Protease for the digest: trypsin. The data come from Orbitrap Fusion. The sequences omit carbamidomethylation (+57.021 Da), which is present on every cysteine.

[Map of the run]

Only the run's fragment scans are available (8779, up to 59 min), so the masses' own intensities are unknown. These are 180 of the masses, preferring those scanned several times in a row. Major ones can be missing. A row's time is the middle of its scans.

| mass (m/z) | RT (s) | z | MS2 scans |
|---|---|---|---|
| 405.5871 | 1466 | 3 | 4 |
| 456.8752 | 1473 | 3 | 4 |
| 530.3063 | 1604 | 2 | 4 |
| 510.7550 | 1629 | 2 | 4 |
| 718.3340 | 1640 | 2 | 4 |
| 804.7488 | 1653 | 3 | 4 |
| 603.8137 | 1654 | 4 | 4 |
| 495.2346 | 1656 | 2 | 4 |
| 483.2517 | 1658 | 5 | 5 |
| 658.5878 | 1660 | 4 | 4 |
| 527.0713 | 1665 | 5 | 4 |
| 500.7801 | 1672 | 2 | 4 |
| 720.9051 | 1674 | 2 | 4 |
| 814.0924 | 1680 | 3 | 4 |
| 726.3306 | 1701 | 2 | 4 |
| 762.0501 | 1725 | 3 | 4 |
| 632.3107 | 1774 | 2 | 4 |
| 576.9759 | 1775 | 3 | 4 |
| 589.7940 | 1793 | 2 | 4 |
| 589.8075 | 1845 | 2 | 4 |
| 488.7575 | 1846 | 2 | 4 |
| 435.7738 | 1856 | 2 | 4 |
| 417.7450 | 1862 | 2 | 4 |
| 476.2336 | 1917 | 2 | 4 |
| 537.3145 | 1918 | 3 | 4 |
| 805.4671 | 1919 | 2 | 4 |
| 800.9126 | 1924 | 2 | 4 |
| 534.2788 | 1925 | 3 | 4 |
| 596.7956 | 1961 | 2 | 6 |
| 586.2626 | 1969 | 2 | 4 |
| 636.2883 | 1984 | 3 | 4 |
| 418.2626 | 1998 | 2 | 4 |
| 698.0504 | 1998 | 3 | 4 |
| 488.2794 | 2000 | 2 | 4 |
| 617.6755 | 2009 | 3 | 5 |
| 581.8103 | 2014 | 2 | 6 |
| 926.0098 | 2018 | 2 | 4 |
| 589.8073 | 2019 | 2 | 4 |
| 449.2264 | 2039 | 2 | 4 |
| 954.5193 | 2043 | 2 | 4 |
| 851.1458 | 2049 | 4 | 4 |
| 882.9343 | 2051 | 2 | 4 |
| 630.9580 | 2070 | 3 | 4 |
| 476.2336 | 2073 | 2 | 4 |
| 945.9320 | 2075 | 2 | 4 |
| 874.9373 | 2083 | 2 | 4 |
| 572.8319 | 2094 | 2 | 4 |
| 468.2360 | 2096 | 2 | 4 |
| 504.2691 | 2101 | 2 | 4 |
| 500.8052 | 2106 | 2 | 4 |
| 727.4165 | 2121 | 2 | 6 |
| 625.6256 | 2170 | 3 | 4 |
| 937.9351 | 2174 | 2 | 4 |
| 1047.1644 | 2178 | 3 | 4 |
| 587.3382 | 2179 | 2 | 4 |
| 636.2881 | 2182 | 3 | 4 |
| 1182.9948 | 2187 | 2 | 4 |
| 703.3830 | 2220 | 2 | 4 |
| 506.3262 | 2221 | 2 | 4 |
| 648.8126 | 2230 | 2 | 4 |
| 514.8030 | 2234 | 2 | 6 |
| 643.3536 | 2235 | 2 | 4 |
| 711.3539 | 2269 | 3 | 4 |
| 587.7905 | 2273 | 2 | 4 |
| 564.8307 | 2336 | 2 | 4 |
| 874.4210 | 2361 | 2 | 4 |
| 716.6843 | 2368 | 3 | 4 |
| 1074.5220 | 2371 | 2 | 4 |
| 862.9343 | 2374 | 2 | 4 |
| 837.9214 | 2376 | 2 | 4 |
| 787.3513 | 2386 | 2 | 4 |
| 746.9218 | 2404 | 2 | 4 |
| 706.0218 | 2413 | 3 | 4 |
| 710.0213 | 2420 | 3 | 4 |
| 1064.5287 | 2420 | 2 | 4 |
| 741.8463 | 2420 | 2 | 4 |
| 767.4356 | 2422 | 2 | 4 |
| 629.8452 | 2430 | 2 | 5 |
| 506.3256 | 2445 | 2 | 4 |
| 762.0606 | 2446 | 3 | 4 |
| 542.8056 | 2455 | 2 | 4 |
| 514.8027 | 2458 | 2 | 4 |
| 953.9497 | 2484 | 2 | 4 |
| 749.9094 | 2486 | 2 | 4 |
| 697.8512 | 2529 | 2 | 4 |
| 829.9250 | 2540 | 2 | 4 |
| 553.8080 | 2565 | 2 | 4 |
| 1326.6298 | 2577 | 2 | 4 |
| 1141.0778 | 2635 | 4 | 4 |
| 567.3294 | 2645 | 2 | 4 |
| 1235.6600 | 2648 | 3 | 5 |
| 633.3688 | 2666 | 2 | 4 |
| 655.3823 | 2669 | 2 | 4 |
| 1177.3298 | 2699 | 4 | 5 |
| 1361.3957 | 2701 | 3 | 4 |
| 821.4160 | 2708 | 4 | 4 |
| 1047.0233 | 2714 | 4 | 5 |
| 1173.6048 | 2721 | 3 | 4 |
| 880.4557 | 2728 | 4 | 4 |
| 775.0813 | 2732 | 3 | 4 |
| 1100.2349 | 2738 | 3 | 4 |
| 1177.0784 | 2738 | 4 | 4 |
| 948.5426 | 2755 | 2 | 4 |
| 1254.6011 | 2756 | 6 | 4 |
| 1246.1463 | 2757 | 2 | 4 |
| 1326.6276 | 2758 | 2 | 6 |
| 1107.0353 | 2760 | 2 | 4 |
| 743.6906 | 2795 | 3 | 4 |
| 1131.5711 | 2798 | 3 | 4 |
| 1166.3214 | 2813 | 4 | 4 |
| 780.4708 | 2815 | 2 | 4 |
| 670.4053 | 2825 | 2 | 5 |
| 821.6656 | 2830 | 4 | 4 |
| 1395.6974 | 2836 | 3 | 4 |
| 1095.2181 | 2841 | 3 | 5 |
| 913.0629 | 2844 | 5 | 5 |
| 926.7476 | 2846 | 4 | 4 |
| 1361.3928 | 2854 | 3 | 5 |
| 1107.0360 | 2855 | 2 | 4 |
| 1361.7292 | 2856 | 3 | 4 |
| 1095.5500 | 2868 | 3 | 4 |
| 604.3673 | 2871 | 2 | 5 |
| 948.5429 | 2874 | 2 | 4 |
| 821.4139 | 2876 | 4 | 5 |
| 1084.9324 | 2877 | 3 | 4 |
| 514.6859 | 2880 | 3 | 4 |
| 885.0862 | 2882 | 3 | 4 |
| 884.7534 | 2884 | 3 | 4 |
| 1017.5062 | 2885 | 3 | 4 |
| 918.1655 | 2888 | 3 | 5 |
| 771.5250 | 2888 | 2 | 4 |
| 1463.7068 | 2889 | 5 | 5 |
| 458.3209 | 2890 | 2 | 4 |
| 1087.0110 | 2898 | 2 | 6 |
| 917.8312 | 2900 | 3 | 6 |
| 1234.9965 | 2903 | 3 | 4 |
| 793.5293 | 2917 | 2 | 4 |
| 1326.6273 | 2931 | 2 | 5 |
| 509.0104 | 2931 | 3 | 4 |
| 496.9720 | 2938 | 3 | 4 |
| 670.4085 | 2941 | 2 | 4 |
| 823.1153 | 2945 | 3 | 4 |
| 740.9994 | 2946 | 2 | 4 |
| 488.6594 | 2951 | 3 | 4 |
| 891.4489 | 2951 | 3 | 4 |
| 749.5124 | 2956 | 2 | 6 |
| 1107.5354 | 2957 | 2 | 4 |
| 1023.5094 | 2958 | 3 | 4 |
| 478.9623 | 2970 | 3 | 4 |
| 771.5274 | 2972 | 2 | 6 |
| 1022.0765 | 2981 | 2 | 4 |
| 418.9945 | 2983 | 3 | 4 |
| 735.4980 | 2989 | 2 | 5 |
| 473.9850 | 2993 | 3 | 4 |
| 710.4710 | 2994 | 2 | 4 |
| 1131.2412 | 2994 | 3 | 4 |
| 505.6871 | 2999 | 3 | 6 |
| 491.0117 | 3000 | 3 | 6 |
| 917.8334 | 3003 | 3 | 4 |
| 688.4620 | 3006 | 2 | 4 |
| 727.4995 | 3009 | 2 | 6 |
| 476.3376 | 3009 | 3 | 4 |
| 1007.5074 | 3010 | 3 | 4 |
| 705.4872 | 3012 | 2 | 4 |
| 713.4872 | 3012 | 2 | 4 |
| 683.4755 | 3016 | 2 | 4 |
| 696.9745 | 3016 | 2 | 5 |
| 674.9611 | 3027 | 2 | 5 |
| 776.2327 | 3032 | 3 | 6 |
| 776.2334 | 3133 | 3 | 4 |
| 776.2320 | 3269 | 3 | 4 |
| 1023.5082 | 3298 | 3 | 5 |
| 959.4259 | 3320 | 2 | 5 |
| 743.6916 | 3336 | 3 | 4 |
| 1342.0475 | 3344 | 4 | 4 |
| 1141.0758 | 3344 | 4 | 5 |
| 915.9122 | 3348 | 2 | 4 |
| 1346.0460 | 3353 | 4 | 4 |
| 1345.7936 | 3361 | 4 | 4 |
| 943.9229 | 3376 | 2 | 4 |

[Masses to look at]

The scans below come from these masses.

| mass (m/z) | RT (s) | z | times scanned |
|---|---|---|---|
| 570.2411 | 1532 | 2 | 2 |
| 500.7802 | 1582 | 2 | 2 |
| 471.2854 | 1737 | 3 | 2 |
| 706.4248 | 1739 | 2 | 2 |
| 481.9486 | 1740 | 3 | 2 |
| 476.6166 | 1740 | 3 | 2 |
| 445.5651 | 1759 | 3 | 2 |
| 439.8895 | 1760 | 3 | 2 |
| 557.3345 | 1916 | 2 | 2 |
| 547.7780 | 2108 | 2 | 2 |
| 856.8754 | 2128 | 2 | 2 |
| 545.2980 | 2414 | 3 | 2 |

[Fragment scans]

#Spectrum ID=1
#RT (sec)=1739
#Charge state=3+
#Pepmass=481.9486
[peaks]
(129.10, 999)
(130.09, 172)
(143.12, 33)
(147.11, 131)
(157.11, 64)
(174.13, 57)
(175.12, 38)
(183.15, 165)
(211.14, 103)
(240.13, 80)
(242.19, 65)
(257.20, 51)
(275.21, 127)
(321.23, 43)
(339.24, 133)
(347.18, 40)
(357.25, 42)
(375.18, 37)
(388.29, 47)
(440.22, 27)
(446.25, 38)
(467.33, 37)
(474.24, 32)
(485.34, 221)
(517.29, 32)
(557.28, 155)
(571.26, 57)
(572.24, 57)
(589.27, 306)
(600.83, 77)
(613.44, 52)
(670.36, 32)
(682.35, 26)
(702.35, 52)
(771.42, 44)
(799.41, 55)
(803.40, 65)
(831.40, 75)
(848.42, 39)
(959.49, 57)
Call: RW(+31.99)VDLEKPLKK
Conf.: 0.90
Lower-ranked matches: nothing close
Annotated peaks:
y1+ 147.11
y2+ 275.21
y3+ 388.29
y4+ 485.34
y5+ 613.44
b2+ 375.18
b3+ 474.24
b4+ 589.27
b5+ 702.35
b6+ 831.40
b7+ 959.49
y1-H2O+ 129.10
y1-NH3+ 130.09
y2-H2O+ 257.20
y4-H2O+ 467.33
b4-H2O+ 571.26
b4-NH3+ 572.24
a2+ 347.18
a3+ 446.25
a6+ 803.40
int(KPL) 339.24

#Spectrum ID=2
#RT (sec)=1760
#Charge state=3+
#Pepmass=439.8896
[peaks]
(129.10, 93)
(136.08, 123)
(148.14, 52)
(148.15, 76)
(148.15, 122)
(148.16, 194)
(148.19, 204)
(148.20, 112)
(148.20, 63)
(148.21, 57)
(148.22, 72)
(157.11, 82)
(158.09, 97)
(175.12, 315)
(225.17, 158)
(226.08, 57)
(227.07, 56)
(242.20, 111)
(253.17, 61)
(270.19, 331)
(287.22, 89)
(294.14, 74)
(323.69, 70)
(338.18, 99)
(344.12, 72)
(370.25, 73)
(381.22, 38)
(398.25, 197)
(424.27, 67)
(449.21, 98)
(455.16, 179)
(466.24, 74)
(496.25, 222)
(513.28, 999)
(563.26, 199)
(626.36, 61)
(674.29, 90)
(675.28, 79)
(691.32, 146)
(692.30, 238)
Call: RLQDLEN(-17.03)QYR
Conf.: 0.70
Lower-ranked matches: nothing close
Annotated peaks:
y1+ 175.12
y2+ 338.18
y3+ 466.24
y4+ 563.26
y5+ 692.30
b2+ 270.19
b3+ 398.25
b4+ 513.28
b5+ 626.36
y1-H2O+ 157.11
y1-NH3+ 158.09
y3-NH3+ 449.21
y5-H2O+ 674.29
b2-NH3+ 253.17
b3-NH3+ 381.22
b4-NH3+ 496.25
a2+ 242.20
a3+ 370.25
int(N(-17.03)Q) 226.08
int(EN(-17.03)) 227.07
imm(Y) 136.08

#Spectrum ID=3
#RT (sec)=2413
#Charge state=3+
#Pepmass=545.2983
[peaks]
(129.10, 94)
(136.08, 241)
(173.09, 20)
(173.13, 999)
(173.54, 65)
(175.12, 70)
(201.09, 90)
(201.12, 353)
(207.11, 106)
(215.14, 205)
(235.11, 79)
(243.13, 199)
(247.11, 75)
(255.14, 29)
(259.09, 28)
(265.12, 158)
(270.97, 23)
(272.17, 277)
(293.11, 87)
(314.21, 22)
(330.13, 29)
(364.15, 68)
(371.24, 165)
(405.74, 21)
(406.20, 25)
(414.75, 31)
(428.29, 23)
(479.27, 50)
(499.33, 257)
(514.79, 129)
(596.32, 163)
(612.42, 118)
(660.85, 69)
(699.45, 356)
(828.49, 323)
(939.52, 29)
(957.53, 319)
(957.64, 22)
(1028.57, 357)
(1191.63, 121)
Call: SLLEYAEESIKVPR
Conf.: 0.99
Lower-ranked matches: nothing close
Annotated peaks:
y1+ 175.12
y2+ 272.17
y3+ 371.24
y4+ 499.33
y5+ 612.42
y6+ 699.45
y7+ 828.49
y7++ 414.75
y8+ 957.53
y8++ 479.27
y9+ 1028.57
y9++ 514.79
y10+ 1191.63
y10++ 596.32
y11++ 660.85
b2+ 201.12
b3+ 314.21
y2-NH3+ 255.14
y7-H2O++ 405.74
y8-H2O+ 939.52
a2+ 173.13
int(AE-CO) 173.09
int(AE) 201.09
int(YA-CO) 207.11
int(LE-CO) 215.14
int(YA) 235.11
int(LE) 243.13
int(EE) 259.09
int(EY-CO) 265.12
int(EY) 293.11
int(AEE) 330.13
int(EYA) 364.15
int(LEY) 406.20
int(SIKV) 428.29
imm(Y) 136.08

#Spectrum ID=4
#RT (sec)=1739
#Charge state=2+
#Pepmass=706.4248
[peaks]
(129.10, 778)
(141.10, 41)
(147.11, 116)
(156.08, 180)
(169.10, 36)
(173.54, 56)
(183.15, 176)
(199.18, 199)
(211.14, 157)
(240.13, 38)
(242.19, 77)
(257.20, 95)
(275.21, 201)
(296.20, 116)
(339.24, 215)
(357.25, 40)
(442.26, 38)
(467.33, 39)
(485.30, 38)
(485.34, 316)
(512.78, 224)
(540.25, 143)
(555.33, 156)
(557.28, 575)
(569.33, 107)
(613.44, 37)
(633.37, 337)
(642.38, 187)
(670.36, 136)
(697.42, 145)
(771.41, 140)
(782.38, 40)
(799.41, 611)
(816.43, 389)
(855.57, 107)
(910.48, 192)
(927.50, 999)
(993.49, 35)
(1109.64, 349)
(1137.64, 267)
Relative to scan 1, the neutral mass is about 31.99 Da lighter. Recurring here: that scan's y1+, y2+, y4+ and y5+. Shifted by that mass: that scan's b3+ to 442.26, b4+ to 557.28, b5+ to 670.36, b6+ to 799.41, b7+ to 927.50.
Call: RWVDLEKPLKK
Conf.: 0.99
Lower-ranked matches: nothing close
Annotated peaks:
y1+ 147.11
y2+ 275.21
y4+ 485.34
y5+ 613.44
y7+ 855.57
b3+ 442.26
b4+ 557.28
b5+ 670.36
b6+ 799.41
b7+ 927.50
b8++ 512.78
b9+ 1137.64
b9++ 569.33
b10++ 633.37
y1-H2O+ 129.10
y2-H2O+ 257.20
y4-H2O+ 467.33
b4-NH3+ 540.25
b6-NH3+ 782.38
b7-NH3+ 910.48
a6+ 771.41
a9+ 1109.64
precursor-H2O++ 697.42
int(PL-CO) 183.15
int(PL) 211.14
int(LK) 242.19
int(KPL) 339.24

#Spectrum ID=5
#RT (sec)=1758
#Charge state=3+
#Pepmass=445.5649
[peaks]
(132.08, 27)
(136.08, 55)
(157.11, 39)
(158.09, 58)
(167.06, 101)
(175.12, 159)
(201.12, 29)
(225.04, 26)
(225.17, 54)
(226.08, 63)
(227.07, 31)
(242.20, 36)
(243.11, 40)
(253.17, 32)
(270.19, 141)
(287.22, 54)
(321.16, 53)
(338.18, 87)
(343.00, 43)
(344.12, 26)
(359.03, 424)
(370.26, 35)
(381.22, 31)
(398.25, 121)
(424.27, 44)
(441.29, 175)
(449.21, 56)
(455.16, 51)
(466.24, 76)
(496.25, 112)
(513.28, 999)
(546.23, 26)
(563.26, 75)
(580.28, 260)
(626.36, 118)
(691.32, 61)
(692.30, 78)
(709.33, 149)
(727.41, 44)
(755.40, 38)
Call: RLQDLENQYR
Conf.: 0.99
Lower-ranked matches: nothing close
Annotated peaks:
y1+ 175.12
y2+ 338.18
y3+ 466.24
y4+ 580.28
y5+ 709.33
b2+ 270.19
b3+ 398.25
b4+ 513.28
b5+ 626.36
b6+ 755.40
y1-H2O+ 157.11
y1-NH3+ 158.09
y2-NH3+ 321.16
y3-NH3+ 449.21
y4-NH3+ 563.26
y5-H2O+ 691.32
y5-NH3+ 692.30
b2-NH3+ 253.17
b3-NH3+ 381.22
b4-NH3+ 496.25
a2+ 242.20
a3+ 370.26
a6+ 727.41
int(NQ) 243.11
imm(Y) 136.08

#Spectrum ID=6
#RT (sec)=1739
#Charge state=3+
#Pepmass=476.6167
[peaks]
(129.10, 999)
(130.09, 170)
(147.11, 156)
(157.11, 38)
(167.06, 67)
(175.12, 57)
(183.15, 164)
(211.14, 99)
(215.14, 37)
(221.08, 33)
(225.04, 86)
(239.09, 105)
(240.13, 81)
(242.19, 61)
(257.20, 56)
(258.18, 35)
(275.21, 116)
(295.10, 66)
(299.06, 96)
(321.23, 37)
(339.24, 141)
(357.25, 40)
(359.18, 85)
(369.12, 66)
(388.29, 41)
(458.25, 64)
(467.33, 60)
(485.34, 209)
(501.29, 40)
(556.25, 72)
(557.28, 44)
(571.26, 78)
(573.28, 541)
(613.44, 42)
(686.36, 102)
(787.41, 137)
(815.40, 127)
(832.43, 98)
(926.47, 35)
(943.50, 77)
Against scan 4, this peptide measures about 15.99 Da heavier. The peaks in common include that scan's y1+, y2+, y4+ and y5+. Moved by the same mass: scan 4's b3+ to 458.25, b4+ to 573.28, b5+ to 686.36, b6+ to 815.40, b7+ to 943.50.
Call: RW(+15.99)VDLEKPLKK
Conf.: 0.75
Lower-ranked matches: nothing close
Annotated peaks:
y1+ 147.11
y2+ 275.21
y3+ 388.29
y4+ 485.34
y5+ 613.44
b2+ 359.18
b3+ 458.25
b4+ 573.28
b5+ 686.36
b6+ 815.40
b7+ 943.50
y1-H2O+ 129.10
y1-NH3+ 130.09
y2-H2O+ 257.20
y2-NH3+ 258.18
y4-H2O+ 467.33
b4-NH3+ 556.25
b7-NH3+ 926.47
a6+ 787.41
int(PL-CO) 183.15
int(PL) 211.14
int(LK) 242.19
int(KPL) 339.24

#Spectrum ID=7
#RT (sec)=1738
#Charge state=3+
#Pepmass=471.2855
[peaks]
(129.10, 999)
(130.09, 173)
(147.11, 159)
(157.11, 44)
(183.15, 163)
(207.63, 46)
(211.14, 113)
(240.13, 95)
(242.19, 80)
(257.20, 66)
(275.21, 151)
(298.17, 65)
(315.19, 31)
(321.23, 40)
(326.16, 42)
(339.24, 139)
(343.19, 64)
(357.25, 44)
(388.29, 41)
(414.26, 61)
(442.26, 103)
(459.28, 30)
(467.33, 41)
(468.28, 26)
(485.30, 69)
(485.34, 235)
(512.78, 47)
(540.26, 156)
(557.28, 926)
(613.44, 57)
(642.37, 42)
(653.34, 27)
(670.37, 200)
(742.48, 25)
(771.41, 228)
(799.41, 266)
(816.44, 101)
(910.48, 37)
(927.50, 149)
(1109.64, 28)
Same neutral mass as scan 4, in a different charge state and at about the same time. Recurring here: scan 4's b5+, b6+, b7+, b8++, y1+, y2+, y4+ and y5+.
Call: RWVDLEKPLKK
Conf.: 0.99
Lower-ranked matches: nothing close
Annotated peaks:
y1+ 147.11
y2+ 275.21
y3+ 388.29
y4+ 485.34
y5+ 613.44
y6+ 742.48
b2+ 343.19
b3+ 442.26
b4+ 557.28
b5+ 670.37
b6+ 799.41
b7+ 927.50
b8++ 512.78
y1-H2O+ 129.10
y1-NH3+ 130.09
y2-H2O+ 257.20
y4-H2O+ 467.33
b2-NH3+ 326.16
b4-NH3+ 540.26
b5-NH3+ 653.34
b7-NH3+ 910.48
a2+ 315.19
a3+ 414.26
a5+ 642.37
a6+ 771.41
int(PL-CO) 183.15
int(PL) 211.14
int(LK) 242.19
int(KPL) 339.24

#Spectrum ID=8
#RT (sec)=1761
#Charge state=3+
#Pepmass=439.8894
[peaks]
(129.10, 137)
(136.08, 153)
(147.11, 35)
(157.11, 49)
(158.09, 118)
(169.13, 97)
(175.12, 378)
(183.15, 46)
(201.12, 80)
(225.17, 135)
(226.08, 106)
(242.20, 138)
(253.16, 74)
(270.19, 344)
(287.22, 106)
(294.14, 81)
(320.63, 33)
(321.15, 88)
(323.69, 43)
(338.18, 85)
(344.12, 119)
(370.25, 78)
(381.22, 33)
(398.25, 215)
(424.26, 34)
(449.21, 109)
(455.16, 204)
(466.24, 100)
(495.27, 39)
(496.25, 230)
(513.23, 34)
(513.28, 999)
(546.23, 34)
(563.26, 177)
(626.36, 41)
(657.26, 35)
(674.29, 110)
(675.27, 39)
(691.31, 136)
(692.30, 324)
Compared with scan 5, the neutral mass is about 17.03 Da lighter. Shared peaks include that scan's b2+, b3+, b4+, b5+, y1+, y2+ and y3+. Shifted by that mass: scan 5's y4+ to 563.26, y5+ to 692.30.
Call: RLQDLEN(-17.03)QYR
Conf.: 0.70
Lower-ranked matches: nothing close
Annotated peaks:
y1+ 175.12
y2+ 338.18
y3+ 466.24
y4+ 563.26
y5+ 692.30
b2+ 270.19
b3+ 398.25
b4+ 513.28
b5+ 626.36
y1-H2O+ 157.11
y1-NH3+ 158.09
y2-NH3+ 321.15
y3-NH3+ 449.21
y4-NH3+ 546.23
y5-H2O+ 674.29
y5-NH3+ 675.27
b2-NH3+ 253.16
b3-NH3+ 381.22
b4-H2O+ 495.27
b4-NH3+ 496.25
a2+ 242.20
a3+ 370.25
int(N(-17.03)Q) 226.08
imm(Y) 136.08

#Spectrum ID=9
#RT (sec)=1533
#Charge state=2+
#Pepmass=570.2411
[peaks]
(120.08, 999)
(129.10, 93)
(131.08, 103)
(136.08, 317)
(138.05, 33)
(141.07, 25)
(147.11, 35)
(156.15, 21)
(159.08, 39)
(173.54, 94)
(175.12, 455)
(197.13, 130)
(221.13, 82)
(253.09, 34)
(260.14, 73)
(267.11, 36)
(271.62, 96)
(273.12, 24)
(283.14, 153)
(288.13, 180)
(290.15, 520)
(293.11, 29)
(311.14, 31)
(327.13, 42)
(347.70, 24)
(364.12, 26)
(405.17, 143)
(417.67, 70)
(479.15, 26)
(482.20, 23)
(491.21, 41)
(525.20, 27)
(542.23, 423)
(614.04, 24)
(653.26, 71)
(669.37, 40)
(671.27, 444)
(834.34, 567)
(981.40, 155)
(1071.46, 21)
Call: GTFYEHDDR
Conf.: 0.99
Lower-ranked matches: nothing close
Annotated peaks:
y1+ 175.12
y2+ 290.15
y3+ 405.17
y4+ 542.23
y4++ 271.62
y5+ 671.27
y6+ 834.34
y6++ 417.67
y7+ 981.40
y7++ 491.21
b2+ 159.08
y2-NH3+ 273.12
y4-NH3+ 525.20
y5-H2O+ 653.26
y5-H2O++ 327.13
y7-H2O++ 482.20
b2-H2O+ 141.07
b3-H2O+ 288.13
a2+ 131.08
int(HD) 253.09
int(EH) 267.11
int(FY-CO) 283.14
int(YE) 293.11
int(FY) 311.14
imm(F) 120.08
imm(Y) 136.08

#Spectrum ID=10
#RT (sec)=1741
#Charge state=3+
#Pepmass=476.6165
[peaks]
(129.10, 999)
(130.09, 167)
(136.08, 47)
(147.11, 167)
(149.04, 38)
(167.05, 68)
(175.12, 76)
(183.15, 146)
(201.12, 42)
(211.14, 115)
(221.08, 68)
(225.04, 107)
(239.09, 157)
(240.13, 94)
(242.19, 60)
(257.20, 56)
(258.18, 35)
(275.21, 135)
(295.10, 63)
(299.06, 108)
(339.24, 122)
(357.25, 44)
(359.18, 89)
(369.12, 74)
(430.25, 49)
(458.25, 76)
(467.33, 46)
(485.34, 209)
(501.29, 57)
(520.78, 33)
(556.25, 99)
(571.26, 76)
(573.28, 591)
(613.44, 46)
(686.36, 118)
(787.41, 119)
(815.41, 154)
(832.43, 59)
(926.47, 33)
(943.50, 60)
Compared with scan 4, the neutral mass is about 15.99 Da heavier. Recurring here: scan 4's y1+, y2+, y4+ and y5+. Moved by the same mass: scan 4's b3+ to 458.25, b4+ to 573.28, b5+ to 686.36, b6+ to 815.41, b7+ to 943.50.
Call: RW(+15.99)VDLEKPLKK
Conf.: 0.75
Lower-ranked matches: nothing close
Annotated peaks:
y1+ 147.11
y2+ 275.21
y4+ 485.34
y5+ 613.44
b2+ 359.18
b3+ 458.25
b4+ 573.28
b5+ 686.36
b6+ 815.41
b7+ 943.50
b8++ 520.78
y1-H2O+ 129.10
y1-NH3+ 130.09
y2-H2O+ 257.20
y2-NH3+ 258.18
y4-H2O+ 467.33
b4-NH3+ 556.25
b7-NH3+ 926.47
a3+ 430.25
a6+ 787.41
int(PL-CO) 183.15
int(PL) 211.14
int(LK) 242.19
int(KPL) 339.24

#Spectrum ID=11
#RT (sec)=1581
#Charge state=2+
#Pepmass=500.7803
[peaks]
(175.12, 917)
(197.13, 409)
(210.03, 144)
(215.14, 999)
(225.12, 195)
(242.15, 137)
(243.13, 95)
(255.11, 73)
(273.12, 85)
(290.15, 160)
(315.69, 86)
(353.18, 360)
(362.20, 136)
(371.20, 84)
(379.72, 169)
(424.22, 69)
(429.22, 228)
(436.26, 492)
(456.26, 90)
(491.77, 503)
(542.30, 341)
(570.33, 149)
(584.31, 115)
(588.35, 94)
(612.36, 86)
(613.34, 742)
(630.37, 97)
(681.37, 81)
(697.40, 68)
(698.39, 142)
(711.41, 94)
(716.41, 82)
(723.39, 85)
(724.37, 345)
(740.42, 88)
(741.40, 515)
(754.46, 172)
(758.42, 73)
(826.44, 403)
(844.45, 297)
Call: ELQALRDR
Conf.: 0.98
Lower-ranked matches: nothing close
Annotated peaks:
y1+ 175.12
y2+ 290.15
y5+ 630.37
y5++ 315.69
y6+ 758.42
y6++ 379.72
y7++ 436.26
b2+ 243.13
b6+ 711.41
b7+ 826.44
y2-NH3+ 273.12
y3-NH3+ 429.22
y4-NH3+ 542.30
y5-H2O+ 612.36
y5-NH3+ 613.34
y6-H2O+ 740.42
y6-NH3+ 741.40
b2-H2O+ 225.12
b3-H2O+ 353.18
b4-H2O+ 424.22
a2+ 215.14
precursor-H2O++ 491.77
int(LQ) 242.15
int(ALRD) 456.26

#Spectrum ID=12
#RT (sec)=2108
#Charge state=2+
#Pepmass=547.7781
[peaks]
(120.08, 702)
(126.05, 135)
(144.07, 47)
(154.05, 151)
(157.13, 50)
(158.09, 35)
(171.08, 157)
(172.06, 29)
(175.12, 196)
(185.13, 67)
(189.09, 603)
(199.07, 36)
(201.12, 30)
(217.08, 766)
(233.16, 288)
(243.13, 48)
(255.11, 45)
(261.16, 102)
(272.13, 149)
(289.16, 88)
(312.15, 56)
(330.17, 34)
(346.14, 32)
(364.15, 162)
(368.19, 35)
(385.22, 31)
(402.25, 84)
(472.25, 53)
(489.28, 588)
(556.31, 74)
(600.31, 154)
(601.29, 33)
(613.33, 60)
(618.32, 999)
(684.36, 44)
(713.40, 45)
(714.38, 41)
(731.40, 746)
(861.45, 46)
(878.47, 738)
Call: SEFLESLNR
Conf.: 0.99
Lower-ranked matches: nothing close
Annotated peaks:
y1+ 175.12
y2+ 289.16
y3+ 402.25
y4+ 489.28
y5+ 618.32
y6+ 731.40
y7+ 878.47
b2+ 217.08
b3+ 364.15
y1-NH3+ 158.09
y2-NH3+ 272.13
y3-NH3+ 385.22
y4-NH3+ 472.25
y5-H2O+ 600.31
y5-NH3+ 601.29
y6-H2O+ 713.40
y6-NH3+ 714.38
y7-NH3+ 861.45
b2-H2O+ 199.07
b3-H2O+ 346.14
a2+ 189.09
int(SL) 201.12
int(FL-CO) 233.16
int(LE) 243.13
int(FL) 261.16
int(LES-H2O) 312.15
int(LES) 330.17
imm(F) 120.08

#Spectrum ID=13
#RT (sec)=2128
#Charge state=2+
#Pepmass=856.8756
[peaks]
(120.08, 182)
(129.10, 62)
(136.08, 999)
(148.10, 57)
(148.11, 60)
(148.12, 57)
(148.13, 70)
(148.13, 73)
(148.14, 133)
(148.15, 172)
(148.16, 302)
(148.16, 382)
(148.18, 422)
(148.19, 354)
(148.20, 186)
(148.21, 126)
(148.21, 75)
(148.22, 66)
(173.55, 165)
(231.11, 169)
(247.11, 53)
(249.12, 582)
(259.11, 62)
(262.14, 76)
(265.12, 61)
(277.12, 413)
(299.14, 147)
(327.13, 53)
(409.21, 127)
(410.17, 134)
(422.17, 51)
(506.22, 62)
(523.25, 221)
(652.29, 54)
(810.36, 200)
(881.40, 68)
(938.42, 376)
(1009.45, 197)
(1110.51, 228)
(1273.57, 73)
Call: EFYYTAGAGTENFDK
Conf.: 0.99
Lower-ranked matches: nothing close
Annotated peaks:
y2+ 262.14
y3+ 409.21
y4+ 523.25
y5+ 652.29
y7+ 810.36
y8+ 881.40
y9+ 938.42
y10+ 1009.45
y11+ 1110.51
y12+ 1273.57
b2+ 277.12
y1-H2O+ 129.10
y4-NH3+ 506.22
b2-H2O+ 259.11
b3-H2O+ 422.17
a2+ 249.12
int(YT-H2O) 247.11
int(YT) 265.12
int(YY-CO) 299.14
int(YY) 327.13
imm(F) 120.08
imm(Y) 136.08

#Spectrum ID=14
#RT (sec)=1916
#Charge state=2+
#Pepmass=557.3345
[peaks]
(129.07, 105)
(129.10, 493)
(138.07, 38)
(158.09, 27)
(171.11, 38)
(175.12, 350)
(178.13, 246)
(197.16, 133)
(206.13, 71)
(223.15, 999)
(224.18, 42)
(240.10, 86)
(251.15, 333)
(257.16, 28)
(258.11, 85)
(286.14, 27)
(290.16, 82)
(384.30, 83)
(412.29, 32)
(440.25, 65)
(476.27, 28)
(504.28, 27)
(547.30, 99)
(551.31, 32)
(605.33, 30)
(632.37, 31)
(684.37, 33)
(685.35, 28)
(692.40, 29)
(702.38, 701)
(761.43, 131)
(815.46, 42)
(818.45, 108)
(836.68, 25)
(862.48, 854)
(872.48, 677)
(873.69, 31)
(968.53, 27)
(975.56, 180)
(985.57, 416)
Call: KLGLPTSLER
Conf.: 0.99
Lower-ranked matches: nothing close
Annotated peaks:
y1+ 175.12
y4+ 504.28
y5+ 605.33
y6+ 702.38
y7+ 815.46
y8+ 872.48
y9+ 985.57
b4+ 412.29
y1-NH3+ 158.09
y6-H2O+ 684.37
y6-NH3+ 685.35
y9-NH3+ 968.53
b2-H2O+ 224.18
a4+ 384.30
int(PTS) 286.14
Probable co-eluting peptide: HITTLAAMVR (2+, m/z 556.82): b2+ 251.15, y4+ 476.27, y5+ 547.30, y7+ 761.43, y8+ 862.48, y9+ 975.56

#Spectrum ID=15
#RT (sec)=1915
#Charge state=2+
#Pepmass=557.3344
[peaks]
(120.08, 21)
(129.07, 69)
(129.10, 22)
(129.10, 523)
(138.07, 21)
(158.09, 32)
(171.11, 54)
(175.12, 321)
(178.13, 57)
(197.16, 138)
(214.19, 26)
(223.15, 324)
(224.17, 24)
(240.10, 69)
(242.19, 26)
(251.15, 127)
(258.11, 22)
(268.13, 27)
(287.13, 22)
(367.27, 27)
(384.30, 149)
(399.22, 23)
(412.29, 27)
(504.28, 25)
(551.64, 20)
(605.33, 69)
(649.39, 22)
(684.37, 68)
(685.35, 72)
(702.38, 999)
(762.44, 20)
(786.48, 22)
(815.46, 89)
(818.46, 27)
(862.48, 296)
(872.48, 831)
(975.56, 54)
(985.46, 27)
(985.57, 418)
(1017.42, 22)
Same precursor as scan 14 and at about the same time. Shared peaks include that scan's b4+, y1+, y4+, y5+, y6+, y7+, y8+ and y9+.
Call: KLGLPTSLER
Conf.: 0.99
Lower-ranked matches: nothing close
Annotated peaks:
y1+ 175.12
y4+ 504.28
y5+ 605.33
y6+ 702.38
y7+ 815.46
y8+ 872.48
y9+ 985.57
b2+ 242.19
b4+ 412.29
y1-NH3+ 158.09
y2-NH3+ 287.13
y6-H2O+ 684.37
y6-NH3+ 685.35
y7-H2O++ 399.22
b2-H2O+ 224.17
a2+ 214.19
a4+ 384.30
int(LG) 171.11

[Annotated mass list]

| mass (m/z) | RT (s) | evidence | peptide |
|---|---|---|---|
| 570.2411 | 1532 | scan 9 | GTFYEHDDR |
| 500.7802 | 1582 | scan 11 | ELQALRDR |
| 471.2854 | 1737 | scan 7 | RWVDLEKPLKK |
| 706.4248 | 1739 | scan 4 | RWVDLEKPLKK |
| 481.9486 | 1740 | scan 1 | RW(+31.99)VDLEKPLKK |
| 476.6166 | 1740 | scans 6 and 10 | RW(+15.99)VDLEKPLKK (uncertain) |
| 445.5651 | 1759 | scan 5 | RLQDLENQYR |
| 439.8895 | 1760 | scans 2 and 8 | RLQDLEN(-17.03)QYR (uncertain) |
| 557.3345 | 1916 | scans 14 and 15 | KLGLPTSLER |
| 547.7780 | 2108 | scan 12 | SEFLESLNR |
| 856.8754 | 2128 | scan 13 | EFYYTAGAGTENFDK |
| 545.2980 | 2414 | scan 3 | SLLEYAEESIKVPR |